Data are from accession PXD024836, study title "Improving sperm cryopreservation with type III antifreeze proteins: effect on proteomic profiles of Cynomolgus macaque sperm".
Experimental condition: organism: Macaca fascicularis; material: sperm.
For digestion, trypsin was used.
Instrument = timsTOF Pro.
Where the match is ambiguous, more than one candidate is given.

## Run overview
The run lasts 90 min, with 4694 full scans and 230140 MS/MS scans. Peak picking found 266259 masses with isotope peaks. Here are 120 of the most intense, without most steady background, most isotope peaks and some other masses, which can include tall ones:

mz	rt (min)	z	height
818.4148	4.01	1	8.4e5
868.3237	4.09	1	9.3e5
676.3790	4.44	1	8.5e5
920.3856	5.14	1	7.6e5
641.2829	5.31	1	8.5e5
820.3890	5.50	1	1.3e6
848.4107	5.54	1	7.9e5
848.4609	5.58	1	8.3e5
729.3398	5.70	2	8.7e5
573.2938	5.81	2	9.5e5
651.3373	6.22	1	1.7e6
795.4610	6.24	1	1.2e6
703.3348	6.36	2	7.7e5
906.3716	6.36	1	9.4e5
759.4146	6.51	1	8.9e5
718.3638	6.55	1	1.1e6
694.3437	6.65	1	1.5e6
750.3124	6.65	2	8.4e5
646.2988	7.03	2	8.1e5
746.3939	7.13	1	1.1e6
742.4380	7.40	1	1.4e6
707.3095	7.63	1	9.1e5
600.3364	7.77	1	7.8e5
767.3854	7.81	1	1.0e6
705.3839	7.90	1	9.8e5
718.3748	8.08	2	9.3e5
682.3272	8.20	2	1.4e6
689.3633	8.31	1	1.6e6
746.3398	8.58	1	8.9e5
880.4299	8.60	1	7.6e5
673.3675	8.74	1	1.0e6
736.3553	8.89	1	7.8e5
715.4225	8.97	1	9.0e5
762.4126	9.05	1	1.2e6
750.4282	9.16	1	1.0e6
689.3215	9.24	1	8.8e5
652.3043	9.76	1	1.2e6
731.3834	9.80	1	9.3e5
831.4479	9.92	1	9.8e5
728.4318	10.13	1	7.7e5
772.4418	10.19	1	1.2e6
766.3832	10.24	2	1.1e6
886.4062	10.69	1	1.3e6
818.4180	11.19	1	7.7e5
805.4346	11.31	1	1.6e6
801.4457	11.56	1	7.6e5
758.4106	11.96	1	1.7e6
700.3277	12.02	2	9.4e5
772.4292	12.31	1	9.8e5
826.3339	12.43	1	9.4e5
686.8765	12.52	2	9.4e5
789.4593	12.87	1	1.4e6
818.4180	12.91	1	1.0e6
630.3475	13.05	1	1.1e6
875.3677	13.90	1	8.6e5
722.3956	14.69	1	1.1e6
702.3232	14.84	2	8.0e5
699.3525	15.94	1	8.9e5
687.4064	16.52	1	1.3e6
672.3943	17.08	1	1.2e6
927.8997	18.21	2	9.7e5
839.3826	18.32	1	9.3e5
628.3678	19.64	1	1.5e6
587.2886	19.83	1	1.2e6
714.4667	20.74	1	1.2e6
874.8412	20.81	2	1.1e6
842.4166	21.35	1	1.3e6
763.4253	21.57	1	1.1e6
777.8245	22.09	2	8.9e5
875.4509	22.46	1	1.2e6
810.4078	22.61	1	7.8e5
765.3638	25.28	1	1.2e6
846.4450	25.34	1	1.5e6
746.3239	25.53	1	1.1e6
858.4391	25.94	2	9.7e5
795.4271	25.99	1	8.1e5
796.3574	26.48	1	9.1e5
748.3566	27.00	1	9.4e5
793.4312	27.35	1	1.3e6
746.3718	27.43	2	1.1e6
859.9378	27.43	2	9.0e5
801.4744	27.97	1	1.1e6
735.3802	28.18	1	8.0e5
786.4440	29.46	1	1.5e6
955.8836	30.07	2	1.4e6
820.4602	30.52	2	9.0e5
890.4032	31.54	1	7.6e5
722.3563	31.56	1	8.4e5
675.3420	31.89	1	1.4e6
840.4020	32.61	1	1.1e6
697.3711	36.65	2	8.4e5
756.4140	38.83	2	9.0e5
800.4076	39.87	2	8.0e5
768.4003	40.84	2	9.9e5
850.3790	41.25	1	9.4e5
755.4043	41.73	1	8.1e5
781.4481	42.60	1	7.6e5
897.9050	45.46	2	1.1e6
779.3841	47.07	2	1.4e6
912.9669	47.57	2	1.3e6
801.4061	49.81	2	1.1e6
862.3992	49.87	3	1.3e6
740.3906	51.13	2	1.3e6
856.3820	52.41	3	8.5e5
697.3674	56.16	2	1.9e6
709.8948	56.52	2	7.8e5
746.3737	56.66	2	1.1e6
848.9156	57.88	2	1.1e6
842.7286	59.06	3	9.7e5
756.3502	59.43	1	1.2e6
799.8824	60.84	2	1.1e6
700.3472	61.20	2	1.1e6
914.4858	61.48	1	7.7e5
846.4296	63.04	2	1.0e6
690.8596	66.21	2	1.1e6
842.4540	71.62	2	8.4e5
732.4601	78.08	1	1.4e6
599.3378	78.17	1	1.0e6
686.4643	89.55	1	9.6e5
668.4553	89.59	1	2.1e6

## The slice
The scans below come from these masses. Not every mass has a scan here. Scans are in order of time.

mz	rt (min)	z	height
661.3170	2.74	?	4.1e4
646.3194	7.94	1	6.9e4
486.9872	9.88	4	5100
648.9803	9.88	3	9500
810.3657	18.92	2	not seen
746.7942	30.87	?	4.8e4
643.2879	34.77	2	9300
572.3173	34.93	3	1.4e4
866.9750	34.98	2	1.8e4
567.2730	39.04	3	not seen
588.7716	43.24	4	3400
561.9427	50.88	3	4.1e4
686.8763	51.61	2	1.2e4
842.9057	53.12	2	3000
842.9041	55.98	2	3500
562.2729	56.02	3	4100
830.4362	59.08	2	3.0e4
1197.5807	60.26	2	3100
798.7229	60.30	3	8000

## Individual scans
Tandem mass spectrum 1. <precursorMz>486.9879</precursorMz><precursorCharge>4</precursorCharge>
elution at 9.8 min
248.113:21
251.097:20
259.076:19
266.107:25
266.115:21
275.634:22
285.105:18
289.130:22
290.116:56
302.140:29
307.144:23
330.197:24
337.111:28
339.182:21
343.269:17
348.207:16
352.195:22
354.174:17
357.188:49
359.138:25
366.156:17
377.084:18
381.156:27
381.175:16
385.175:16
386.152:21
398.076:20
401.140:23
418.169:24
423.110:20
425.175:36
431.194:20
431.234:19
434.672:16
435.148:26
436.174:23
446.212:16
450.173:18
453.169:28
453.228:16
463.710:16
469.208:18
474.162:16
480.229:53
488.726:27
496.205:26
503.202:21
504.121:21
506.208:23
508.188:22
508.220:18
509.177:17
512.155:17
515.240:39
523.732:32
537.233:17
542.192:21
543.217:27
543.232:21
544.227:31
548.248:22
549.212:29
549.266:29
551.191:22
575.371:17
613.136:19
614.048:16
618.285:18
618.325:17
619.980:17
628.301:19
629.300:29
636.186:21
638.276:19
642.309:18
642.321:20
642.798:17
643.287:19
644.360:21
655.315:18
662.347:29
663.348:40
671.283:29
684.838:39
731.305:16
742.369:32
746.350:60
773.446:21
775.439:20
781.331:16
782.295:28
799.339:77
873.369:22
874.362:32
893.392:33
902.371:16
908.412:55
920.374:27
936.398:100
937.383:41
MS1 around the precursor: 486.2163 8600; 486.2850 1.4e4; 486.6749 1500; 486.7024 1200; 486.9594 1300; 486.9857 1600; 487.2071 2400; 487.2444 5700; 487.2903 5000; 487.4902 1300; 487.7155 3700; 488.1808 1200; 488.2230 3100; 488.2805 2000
Identified fragments: {"b2-H2O": 248.113, "y2-H2O": 289.130, "y2-NH3": 290.116, "y2": 307.144, "y3-H2O": 418.169, "b8(2+)": 537.233, "b4": 543.232, "y4": 549.266, "b10(2+)": 642.309, "a5": 643.287, "y5": 662.347, "b5": 671.283, "y6": 775.439, "b6-H2O": 781.331, "b6": 799.339, "a7": 908.412, "b7": 936.398}
ID: HQYNQQHHPLLLEC[Carbamidomethyl]K, 99%

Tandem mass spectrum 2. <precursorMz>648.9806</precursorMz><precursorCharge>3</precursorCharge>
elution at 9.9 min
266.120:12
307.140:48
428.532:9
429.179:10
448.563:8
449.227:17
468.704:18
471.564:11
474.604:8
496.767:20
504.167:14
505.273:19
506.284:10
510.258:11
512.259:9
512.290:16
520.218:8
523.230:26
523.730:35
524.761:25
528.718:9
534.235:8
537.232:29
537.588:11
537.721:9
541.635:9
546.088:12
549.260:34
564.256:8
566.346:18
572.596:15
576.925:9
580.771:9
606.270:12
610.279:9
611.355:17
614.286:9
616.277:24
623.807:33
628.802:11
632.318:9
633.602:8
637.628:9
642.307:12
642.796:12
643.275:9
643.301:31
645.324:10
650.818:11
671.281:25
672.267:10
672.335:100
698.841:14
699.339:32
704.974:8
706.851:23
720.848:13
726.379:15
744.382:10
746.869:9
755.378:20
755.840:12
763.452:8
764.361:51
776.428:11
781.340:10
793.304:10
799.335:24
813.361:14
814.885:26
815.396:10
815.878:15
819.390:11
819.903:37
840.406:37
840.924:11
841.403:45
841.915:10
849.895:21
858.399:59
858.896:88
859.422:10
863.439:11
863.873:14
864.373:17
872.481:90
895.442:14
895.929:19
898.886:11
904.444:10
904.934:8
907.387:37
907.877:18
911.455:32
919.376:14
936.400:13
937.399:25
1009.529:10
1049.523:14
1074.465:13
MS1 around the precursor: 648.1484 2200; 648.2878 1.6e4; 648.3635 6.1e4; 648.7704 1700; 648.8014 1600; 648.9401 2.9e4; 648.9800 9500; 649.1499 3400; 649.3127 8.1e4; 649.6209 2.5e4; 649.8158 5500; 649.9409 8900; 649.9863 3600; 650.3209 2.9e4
The same neutral mass as scan 1, at another charge and at about the same time. Recurring here: that scan's b5, b6, b7, b8(2+), b10(2+), y2 and y4.
Identified fragments: {"b2": 266.120, "y2": 307.140, "b3": 429.179, "b7(2+)": 468.704, "y8-NH3(2+)": 496.767, "y8(2+)": 505.273, "b8-NH3(2+)": 528.718, "b8(2+)": 537.232, "y4": 549.260, "PLLLE internal": 566.346, "b10(2+)": 642.307, "precursor-NH3(3+)": 643.301, "y5-NH3": 645.324, "b5": 671.281, "b11(2+)": 698.841, "PLLLEC[Carbamidomethyl] internal": 726.379, "b12-NH3(2+)": 746.869, "b12(2+)": 755.378, "b6-H2O": 781.340, "b6": 799.335, "b13(2+)": 819.903, "y13(2+)": 840.406, "y7": 872.481, "y14-H2O(2+)": 895.442, "y14-NH3(2+)": 895.929, "y14(2+)": 904.444, "b7-NH3": 919.376, "b7": 936.400, "y8": 1009.529}
ID: HQYNQQHHPLLLEC[Carbamidomethyl]K, 99%

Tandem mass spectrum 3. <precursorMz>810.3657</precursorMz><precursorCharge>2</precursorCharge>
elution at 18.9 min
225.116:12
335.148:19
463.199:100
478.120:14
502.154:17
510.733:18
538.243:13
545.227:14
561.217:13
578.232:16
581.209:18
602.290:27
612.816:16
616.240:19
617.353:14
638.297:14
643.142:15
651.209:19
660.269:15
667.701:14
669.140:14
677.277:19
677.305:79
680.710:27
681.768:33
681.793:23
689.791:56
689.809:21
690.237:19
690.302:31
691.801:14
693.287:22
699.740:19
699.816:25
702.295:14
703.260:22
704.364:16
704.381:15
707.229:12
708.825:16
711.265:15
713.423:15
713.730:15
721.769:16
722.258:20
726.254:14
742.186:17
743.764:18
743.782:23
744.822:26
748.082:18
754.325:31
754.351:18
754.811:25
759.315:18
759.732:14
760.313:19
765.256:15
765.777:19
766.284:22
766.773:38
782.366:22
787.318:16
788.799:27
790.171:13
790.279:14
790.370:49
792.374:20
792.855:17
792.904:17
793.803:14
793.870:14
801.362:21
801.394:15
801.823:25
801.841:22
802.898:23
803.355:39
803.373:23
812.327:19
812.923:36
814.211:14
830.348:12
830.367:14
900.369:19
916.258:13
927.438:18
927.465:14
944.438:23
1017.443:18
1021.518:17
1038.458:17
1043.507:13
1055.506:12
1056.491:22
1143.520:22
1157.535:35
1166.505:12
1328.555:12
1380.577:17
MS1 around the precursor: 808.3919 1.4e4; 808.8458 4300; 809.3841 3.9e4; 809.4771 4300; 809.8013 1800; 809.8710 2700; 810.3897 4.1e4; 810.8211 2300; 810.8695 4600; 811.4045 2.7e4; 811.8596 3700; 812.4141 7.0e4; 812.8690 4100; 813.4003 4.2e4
Identified fragments: {"y2": 335.148, "y3": 463.199, "y4-NH3": 561.217, "y4": 578.232, "y5-NH3": 660.269, "y5": 677.305, "y10(2+)": 689.809, "y11-H2O(2+)": 744.822, "precursor-H2O(2+)": 801.362, "b6": 830.367, "y7": 927.438, "y8": 1055.506, "b9": 1157.535}
ID: IQYC[Carbamidomethyl]QHLVDQC[Carbamidomethyl]R, 99%

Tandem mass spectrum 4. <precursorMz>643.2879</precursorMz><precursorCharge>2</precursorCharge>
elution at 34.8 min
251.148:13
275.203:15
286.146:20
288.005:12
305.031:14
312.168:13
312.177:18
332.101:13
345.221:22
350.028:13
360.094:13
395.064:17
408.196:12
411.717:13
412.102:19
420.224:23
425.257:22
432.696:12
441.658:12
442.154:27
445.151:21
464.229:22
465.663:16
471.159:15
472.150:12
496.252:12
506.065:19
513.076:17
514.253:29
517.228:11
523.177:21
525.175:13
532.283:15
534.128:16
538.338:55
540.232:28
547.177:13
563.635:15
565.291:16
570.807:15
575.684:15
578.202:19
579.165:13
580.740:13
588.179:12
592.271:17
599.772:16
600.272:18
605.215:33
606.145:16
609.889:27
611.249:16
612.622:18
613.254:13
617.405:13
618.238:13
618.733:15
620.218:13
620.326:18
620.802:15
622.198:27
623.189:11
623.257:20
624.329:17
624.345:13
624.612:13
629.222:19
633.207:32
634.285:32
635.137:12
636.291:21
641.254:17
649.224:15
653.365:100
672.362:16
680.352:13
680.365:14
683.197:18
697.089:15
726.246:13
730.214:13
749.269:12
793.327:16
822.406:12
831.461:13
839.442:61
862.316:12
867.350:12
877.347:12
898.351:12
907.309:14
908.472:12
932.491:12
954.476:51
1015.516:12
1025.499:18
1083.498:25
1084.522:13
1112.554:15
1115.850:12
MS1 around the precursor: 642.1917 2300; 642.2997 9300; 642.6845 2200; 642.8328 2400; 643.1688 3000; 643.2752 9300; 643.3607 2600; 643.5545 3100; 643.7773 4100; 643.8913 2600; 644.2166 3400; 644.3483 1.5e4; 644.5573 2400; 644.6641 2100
Identified fragments: {"y2": 312.177, "b3": 332.101, "y6(2+)": 420.224, "y3": 425.257, "y4": 538.338, "y9(2+)": 599.772, "y9(2+) iso1": 600.272, "a5": 605.215, "b5": 633.207, "precursor-H2O(2+)": 634.285, "y5": 653.365, "y6": 839.442, "y7": 954.476}
ID: SDEDWDIIHR, 99%

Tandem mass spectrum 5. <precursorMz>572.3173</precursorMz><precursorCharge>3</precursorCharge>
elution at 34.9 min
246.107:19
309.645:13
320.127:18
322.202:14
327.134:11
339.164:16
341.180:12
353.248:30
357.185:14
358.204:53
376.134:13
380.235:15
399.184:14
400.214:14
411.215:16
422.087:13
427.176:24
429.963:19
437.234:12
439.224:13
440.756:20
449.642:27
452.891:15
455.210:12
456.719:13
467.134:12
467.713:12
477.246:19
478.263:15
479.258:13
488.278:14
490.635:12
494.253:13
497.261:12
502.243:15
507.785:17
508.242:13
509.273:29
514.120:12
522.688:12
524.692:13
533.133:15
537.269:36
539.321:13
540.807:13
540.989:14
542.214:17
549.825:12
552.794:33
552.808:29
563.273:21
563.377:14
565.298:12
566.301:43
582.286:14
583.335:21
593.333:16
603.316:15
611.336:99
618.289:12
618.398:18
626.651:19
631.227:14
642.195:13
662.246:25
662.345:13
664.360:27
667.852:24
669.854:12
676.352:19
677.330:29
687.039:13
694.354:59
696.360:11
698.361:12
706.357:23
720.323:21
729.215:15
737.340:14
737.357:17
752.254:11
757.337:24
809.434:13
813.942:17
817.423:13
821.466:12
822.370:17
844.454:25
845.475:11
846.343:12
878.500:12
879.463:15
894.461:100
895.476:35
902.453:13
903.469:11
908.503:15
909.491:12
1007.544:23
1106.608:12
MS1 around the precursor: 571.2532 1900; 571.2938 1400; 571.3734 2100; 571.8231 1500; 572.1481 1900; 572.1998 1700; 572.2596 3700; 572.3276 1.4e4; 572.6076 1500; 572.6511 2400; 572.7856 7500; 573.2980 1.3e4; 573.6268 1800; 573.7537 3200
Identified fragments: {"y3-NH3": 341.180, "y3": 358.204, "S[Dehydrated]VET internal": 399.184, "SIQA internal": 400.214, "y8-NH3(2+)": 439.224, "y10(2+)": 552.808, "y5": 566.301, "b6": 611.336, "y12(2+)": 667.852, "y6-NH3": 677.330, "y6": 694.354, "b8": 821.466, "b9": 908.503}
ID: VLS[Dehydrated]VETPLSIQAHPNK, 70%; alternatively VLSVET[Dehydrated]PLSIQAHPNK, 10%; alternatively VLSVE[Dehydrated]TPLSIQAHPNK, 5%
The site of the modification is ambiguous.

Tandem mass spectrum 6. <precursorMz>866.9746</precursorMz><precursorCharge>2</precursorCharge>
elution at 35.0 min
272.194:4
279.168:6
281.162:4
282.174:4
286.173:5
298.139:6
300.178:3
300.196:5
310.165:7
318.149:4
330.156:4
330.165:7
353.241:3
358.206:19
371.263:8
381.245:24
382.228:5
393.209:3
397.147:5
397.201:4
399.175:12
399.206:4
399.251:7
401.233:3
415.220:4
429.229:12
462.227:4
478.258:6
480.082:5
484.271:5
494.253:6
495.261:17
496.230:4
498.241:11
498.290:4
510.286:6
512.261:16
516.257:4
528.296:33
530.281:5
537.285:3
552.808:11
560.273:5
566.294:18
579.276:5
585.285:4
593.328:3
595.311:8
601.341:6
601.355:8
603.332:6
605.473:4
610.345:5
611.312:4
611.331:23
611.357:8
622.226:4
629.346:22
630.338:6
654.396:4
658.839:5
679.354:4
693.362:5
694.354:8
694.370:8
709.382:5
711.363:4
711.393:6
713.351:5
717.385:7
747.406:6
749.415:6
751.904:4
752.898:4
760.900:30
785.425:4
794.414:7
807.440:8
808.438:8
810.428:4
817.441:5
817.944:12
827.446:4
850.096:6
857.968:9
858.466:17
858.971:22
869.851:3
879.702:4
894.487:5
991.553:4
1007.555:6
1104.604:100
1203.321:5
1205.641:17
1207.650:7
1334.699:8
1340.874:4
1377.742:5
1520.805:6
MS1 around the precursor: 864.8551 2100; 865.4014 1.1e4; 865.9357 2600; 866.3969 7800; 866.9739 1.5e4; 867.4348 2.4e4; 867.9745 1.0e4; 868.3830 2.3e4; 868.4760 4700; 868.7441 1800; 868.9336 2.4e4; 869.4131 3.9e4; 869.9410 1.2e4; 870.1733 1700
Identified fragments: {"a3": 272.194, "b3-H2O": 282.174, "b3": 300.196, "VET internal": 330.165, "y3": 358.206, "a4": 371.263, "b4-H2O": 381.245, "b4": 399.251, "LSVE internal": 429.229, "y4": 495.261, "b5-H2O": 510.286, "b5": 528.296, "y10(2+)": 552.808, "y5": 566.294, "a6": 601.355, "y11(2+)": 603.332, "b6-H2O": 611.331, "b6": 629.346, "y12-H2O(2+)": 658.839, "y6": 694.354, "y13(2+)": 717.385, "y14-H2O(2+)": 751.904, "y14(2+)": 760.900, "y7": 807.440, "y15-H2O(2+)": 808.438, "y15(2+)": 817.441, "precursor-H2O(2+)": 857.968, "precursor-NH3(2+)": 858.466, "precursor-NH3(2+) iso1": 858.971, "y8": 894.487, "y9": 1007.555, "y10": 1104.604, "y11": 1205.641, "y12": 1334.699, "y14": 1520.805}
ID: VLSVETPLSIQAHPNK, 99%

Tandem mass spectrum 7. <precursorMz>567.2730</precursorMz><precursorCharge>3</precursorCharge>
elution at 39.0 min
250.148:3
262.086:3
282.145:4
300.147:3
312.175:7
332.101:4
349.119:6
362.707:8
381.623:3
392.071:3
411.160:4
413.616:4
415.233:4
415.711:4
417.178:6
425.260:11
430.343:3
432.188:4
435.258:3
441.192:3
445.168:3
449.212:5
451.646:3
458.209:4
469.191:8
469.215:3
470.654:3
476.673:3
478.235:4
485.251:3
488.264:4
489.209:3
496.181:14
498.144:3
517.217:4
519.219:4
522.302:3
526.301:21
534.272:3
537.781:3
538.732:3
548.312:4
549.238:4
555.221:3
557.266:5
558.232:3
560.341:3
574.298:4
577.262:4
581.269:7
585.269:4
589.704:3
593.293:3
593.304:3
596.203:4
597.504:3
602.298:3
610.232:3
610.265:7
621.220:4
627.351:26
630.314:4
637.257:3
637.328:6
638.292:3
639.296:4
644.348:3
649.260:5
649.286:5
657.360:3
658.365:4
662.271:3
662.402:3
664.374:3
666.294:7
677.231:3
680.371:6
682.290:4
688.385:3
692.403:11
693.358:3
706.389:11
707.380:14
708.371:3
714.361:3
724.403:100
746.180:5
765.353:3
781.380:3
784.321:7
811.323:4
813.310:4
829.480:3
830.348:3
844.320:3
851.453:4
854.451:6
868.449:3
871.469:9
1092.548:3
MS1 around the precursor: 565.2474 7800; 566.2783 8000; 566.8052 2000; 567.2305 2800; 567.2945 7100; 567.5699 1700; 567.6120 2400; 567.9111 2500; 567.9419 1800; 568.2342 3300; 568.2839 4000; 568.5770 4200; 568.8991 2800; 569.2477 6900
Identified fragments: {"y2": 312.175, "y6(2+)": 362.707, "y3": 425.260, "NM[Oxidation]LG internal": 432.188, "b4": 496.181, "y4": 526.301, "y5": 627.351, "b6-NH3": 649.260, "y6-H2O": 706.389, "y6-NH3": 707.380, "y6": 724.403, "b7-CH4SO": 765.353, "y7-NH3": 854.451, "y7": 871.469}
ID: FSNM[Oxidation]LGYFPTTIHR, 99%

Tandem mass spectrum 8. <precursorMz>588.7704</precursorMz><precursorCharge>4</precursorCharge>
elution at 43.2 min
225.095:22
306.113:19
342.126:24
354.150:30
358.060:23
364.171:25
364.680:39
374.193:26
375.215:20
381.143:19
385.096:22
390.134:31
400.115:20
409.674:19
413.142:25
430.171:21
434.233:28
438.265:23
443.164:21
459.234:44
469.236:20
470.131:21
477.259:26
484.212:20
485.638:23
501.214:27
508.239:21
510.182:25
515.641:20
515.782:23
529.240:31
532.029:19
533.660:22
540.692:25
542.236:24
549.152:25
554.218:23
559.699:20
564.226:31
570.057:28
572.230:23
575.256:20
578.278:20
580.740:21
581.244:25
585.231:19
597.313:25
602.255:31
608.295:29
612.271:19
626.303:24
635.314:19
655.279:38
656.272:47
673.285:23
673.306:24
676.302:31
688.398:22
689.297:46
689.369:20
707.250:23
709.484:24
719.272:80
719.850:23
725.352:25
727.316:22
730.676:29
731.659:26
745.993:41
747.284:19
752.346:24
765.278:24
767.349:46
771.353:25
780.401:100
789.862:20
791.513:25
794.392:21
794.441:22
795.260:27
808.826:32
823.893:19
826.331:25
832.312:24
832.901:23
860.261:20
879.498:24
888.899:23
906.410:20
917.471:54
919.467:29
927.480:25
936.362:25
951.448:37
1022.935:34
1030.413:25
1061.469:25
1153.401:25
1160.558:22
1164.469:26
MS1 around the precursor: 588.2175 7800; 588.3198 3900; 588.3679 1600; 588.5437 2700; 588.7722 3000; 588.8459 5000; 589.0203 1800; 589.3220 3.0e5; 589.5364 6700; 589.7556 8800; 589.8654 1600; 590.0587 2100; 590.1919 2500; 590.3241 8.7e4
Identified fragments: {"b7(2+)": 409.674, "y7(2+)": 459.234, "y8(2+)": 515.782, "b5": 542.236, "y9(2+)": 597.313, "b16(3+)": 655.279, "b6": 689.297, "y6": 780.401, "y13-NH3(2+)": 823.893, "y7": 917.471, "b9": 1030.413}
ID: VAM[Oxidation]SHFEPN[Deamidated]EYIHYDLLEK, 90%

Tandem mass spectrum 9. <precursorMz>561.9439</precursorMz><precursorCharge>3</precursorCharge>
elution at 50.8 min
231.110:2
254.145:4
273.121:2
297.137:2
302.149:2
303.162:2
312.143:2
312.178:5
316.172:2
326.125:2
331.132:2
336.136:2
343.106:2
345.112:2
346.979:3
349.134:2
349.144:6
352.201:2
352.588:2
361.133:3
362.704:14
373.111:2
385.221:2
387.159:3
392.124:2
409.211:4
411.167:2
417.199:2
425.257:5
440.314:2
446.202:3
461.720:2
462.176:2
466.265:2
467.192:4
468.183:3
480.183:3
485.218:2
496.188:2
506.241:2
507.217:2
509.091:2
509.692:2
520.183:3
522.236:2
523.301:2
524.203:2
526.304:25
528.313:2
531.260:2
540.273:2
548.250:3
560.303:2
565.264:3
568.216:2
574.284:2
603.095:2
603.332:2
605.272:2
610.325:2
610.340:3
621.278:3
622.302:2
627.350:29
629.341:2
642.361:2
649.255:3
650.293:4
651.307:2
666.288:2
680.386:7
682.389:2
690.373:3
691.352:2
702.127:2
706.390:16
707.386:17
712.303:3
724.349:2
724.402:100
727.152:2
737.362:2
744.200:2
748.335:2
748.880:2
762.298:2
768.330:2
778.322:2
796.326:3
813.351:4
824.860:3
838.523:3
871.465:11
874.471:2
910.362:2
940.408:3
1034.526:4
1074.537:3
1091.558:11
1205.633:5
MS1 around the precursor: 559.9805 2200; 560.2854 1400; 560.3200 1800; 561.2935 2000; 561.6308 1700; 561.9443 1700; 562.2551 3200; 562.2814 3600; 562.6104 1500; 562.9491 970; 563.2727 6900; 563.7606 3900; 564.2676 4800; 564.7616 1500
Against scan 7, the neutral mass is about 15.99 Da lighter. Shared peaks include that scan's y2, y3, y4, y5, y6, y6(2+) and y7. Shifted by that mass: scan 7's b4 to 480.183.
Identified fragments: {"MLG internal": 302.149, "y2": 312.178, "b3-H2O": 331.132, "b3": 349.144, "y6(2+)": 362.704, "y3": 425.257, "SNML internal": 446.202, "b4-H2O": 462.176, "b4": 480.183, "y4": 526.304, "y5-NH3": 610.325, "y5": 627.350, "b6": 650.293, "y6-H2O": 706.390, "y6-NH3": 707.386, "y6": 724.402, "b7-NH3": 796.326, "b7": 813.351, "y7": 871.465, "y8": 1034.526, "y9-NH3": 1074.537, "y9": 1091.558}
ID: FSNMLGYFPTTIHR, 99%

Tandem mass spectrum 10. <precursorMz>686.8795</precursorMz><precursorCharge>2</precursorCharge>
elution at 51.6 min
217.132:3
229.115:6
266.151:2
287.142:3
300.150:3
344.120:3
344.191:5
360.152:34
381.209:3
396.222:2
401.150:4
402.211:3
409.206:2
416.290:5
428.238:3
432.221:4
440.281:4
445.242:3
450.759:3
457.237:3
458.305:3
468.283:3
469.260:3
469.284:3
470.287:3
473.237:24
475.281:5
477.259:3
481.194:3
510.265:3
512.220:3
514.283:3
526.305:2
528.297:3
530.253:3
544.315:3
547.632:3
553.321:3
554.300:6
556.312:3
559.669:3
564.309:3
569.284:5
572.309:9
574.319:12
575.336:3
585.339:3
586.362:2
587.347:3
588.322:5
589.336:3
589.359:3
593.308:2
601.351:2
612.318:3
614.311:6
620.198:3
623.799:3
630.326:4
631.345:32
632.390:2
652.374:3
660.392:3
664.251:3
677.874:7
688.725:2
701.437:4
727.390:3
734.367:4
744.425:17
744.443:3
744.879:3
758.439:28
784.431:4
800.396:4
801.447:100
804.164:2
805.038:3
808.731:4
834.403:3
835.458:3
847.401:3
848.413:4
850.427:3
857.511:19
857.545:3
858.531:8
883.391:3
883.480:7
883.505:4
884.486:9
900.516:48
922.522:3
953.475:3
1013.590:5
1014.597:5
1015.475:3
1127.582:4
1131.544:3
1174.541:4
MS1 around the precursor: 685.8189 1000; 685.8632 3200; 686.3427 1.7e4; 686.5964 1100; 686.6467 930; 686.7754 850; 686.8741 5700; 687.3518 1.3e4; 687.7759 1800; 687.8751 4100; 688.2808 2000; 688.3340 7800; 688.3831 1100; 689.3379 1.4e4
Identified fragments: {"b2": 229.115, "b3": 360.152, "a4": 445.242, "y8(2+)": 450.759, "IGDK[Carbamyl] internal": 457.237, "b4": 473.237, "b5-H2O": 554.300, "y4-H2O": 556.312, "y10-NH3(2+)": 564.309, "b5": 572.309, "y4": 574.319, "y5-NH3": 614.311, "y5": 631.345, "precursor-H2O(2+)": 677.874, "y6-NH3": 727.390, "y6": 744.425, "y7-NH3": 784.431, "y7": 801.447, "y8-NH3": 883.505, "y8": 900.516, "y9": 1013.590, "y9 iso1": 1014.597}
ID: EVMLVGIGDK[Carbamyl]IR, 80%

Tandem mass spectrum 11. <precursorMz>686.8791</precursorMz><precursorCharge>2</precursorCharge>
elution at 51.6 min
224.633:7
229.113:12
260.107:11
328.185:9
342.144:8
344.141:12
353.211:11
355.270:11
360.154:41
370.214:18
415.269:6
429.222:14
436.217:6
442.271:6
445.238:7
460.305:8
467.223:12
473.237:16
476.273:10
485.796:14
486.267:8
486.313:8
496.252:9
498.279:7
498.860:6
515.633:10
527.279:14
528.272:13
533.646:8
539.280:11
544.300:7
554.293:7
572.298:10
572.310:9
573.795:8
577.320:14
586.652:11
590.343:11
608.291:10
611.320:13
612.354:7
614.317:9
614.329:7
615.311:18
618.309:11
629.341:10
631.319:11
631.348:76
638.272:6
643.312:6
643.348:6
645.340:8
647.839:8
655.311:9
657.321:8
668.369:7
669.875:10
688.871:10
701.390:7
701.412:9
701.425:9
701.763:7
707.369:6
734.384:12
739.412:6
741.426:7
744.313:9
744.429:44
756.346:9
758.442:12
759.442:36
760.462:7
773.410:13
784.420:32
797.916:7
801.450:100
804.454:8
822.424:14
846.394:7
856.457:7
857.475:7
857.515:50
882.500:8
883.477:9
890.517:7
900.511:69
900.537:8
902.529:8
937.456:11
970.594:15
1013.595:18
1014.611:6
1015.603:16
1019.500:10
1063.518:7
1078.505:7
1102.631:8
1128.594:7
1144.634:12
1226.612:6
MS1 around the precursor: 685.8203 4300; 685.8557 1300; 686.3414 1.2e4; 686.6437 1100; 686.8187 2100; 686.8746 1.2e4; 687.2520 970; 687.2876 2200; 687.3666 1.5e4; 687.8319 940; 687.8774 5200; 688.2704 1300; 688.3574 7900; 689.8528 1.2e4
Identified fragments: {"b2": 229.113, "b3-H2O": 342.144, "b3": 360.154, "y3-NH3": 442.271, "b4": 473.237, "b5-H2O": 554.293, "b5": 572.310, "b6-H2O": 611.320, "y5-NH3": 614.329, "b6": 629.341, "y5": 631.348, "y6": 744.429, "y7-NH3": 784.420, "y7": 801.450, "y8-H2O": 882.500, "y8-NH3": 883.477, "y8": 900.537, "y9": 1013.595, "y10": 1144.634}
ID: EVMLVGIGDK[Carbamyl]IR, 90%

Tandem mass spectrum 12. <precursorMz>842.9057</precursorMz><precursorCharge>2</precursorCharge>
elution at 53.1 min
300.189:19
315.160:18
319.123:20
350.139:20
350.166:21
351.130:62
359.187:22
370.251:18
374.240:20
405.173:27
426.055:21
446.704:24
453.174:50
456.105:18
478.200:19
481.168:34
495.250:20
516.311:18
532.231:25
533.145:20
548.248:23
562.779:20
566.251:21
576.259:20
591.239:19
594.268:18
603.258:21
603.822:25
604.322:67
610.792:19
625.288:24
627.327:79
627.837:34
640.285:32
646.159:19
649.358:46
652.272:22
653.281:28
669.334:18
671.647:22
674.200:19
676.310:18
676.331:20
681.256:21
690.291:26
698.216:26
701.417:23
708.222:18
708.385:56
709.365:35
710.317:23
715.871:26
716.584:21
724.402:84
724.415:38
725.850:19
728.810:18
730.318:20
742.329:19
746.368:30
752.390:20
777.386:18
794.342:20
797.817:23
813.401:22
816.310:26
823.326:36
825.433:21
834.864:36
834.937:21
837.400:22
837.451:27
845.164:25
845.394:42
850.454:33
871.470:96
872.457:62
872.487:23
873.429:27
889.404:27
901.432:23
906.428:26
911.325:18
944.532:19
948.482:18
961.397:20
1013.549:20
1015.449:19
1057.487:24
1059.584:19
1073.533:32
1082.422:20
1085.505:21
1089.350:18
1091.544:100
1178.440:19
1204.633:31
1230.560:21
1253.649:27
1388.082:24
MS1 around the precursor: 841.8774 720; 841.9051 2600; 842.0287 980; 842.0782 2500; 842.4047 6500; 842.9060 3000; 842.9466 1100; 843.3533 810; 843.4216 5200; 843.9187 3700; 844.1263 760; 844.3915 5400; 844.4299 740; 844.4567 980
Identified fragments: {"b3": 350.139, "a4": 453.174, "b4": 481.168, "b5": 594.268, "y6": 724.415, "y12(2+)": 725.850, "y7": 871.470, "b8": 961.397, "y9-H2O": 1073.533, "y9": 1091.544, "y10": 1204.633}
ID: FSN[Deamidated]MLGYFPTTIHR, 35%

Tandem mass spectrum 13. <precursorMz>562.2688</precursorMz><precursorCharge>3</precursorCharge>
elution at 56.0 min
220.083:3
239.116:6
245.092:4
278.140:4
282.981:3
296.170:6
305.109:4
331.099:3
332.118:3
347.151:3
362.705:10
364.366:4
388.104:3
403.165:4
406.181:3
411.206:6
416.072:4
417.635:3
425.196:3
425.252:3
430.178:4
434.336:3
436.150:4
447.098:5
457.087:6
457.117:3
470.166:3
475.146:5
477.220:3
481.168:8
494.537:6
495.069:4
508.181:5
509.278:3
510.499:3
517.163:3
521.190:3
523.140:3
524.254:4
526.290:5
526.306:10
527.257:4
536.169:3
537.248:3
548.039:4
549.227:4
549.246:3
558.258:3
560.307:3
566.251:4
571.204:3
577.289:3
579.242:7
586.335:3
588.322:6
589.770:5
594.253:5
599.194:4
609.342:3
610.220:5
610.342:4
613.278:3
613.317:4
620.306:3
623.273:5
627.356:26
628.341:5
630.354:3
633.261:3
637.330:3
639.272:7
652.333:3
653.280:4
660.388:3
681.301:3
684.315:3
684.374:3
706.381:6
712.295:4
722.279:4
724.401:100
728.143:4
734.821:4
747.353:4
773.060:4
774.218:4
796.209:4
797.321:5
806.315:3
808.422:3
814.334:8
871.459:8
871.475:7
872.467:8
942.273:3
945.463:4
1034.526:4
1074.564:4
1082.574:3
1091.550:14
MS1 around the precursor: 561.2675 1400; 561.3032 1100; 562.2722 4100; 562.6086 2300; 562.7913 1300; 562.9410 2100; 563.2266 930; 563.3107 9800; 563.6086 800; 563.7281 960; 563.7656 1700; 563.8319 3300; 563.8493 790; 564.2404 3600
Relative to scan 9, this peptide measures about 0.97 Da heavier. Shared peaks include scan 9's y3, y4, y5, y6, y6(2+), y7, y8 and y9. Shifted by that mass: scan 9's b4 to 481.168, b7 to 814.334.
Identified fragments: {"b3-H2O": 332.118, "y6(2+)": 362.705, "y3": 425.252, "b4": 481.168, "y4-NH3": 509.278, "y4": 526.306, "b5": 594.253, "y5-H2O": 609.342, "y5": 627.356, "b6-H2O": 633.261, "y6-H2O": 706.381, "y6": 724.401, "b7-NH3": 797.321, "b7": 814.334, "y7": 871.475, "y8": 1034.526, "y9": 1091.550}
ID: FSN[Deamidated]MLGYFPTTIHR, 95%

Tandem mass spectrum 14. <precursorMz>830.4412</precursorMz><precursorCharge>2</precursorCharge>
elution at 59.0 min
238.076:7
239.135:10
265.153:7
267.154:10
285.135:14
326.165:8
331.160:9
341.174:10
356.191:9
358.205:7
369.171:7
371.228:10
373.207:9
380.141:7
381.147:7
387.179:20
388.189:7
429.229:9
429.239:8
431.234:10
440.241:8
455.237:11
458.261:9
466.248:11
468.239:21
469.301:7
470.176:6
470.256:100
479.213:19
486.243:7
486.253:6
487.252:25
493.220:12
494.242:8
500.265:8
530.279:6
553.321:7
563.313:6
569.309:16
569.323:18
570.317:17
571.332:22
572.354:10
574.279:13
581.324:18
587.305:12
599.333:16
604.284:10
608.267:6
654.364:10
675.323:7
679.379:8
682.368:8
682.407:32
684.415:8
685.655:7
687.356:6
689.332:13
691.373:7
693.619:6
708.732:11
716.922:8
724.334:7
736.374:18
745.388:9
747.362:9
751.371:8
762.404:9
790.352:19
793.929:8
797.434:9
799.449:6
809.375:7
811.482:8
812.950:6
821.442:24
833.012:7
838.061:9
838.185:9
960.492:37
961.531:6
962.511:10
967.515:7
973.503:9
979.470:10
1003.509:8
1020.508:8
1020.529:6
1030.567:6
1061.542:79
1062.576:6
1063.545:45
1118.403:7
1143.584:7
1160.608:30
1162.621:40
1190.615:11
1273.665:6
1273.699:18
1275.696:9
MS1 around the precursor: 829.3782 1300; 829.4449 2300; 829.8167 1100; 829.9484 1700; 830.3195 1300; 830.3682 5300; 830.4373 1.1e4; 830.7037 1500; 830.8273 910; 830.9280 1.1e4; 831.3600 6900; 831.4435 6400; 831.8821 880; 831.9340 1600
Identified fragments: no assignments
ID: unknown

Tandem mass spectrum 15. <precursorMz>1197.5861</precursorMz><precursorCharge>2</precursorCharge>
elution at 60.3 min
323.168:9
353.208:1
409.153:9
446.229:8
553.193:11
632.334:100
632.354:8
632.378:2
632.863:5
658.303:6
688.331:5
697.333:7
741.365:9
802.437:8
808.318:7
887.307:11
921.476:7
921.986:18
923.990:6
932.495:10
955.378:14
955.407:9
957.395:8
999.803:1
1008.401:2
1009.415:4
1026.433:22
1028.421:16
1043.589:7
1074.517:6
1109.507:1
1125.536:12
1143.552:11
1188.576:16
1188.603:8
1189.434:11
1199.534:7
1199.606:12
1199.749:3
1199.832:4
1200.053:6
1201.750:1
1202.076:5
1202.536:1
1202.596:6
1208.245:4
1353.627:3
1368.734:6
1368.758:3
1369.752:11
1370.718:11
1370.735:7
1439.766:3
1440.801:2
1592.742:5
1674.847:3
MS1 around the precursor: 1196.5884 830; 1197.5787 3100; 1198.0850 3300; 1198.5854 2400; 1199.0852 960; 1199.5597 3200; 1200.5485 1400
Identified fragments: {"b3": 409.153, "y5": 632.334, "y7": 802.437, "y17(2+)": 921.476, "b9": 955.407, "b10": 1026.433, "y9": 1043.589, "precursor-H2O(2+)": 1188.576, "y12": 1368.758, "y13": 1439.766, "b15": 1592.742}
ID: TFC[Carbamidomethyl]GSPAYAAPEVLQGIPYQPK, 90%

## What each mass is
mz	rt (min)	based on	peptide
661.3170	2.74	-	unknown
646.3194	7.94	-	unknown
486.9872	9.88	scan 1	HQYNQQHHPLLLEC[Carbamidomethyl]K
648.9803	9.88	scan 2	HQYNQQHHPLLLEC[Carbamidomethyl]K
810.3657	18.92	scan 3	IQYC[Carbamidomethyl]QHLVDQC[Carbamidomethyl]R
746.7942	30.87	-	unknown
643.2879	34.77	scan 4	SDEDWDIIHR
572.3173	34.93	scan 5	VLS[Dehydrated]VETPLSIQAHPNK (site uncertain)
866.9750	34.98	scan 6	VLSVETPLSIQAHPNK
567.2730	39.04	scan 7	FSNM[Oxidation]LGYFPTTIHR
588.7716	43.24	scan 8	VAM[Oxidation]SHFEPN[Deamidated]EYIHYDLLEK
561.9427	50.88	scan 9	FSNMLGYFPTTIHR
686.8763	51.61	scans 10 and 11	EVMLVGIGDK[Carbamyl]IR
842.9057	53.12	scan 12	FSN[Deamidated]MLGYFPTTIHR (only a guess)
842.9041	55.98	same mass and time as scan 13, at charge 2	FSN[Deamidated]MLGYFPTTIHR
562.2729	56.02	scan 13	FSN[Deamidated]MLGYFPTTIHR
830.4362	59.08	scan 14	unknown
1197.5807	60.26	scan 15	TFC[Carbamidomethyl]GSPAYAAPEVLQGIPYQPK
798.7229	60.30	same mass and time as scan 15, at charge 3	TFC[Carbamidomethyl]GSPAYAAPEVLQGIPYQPK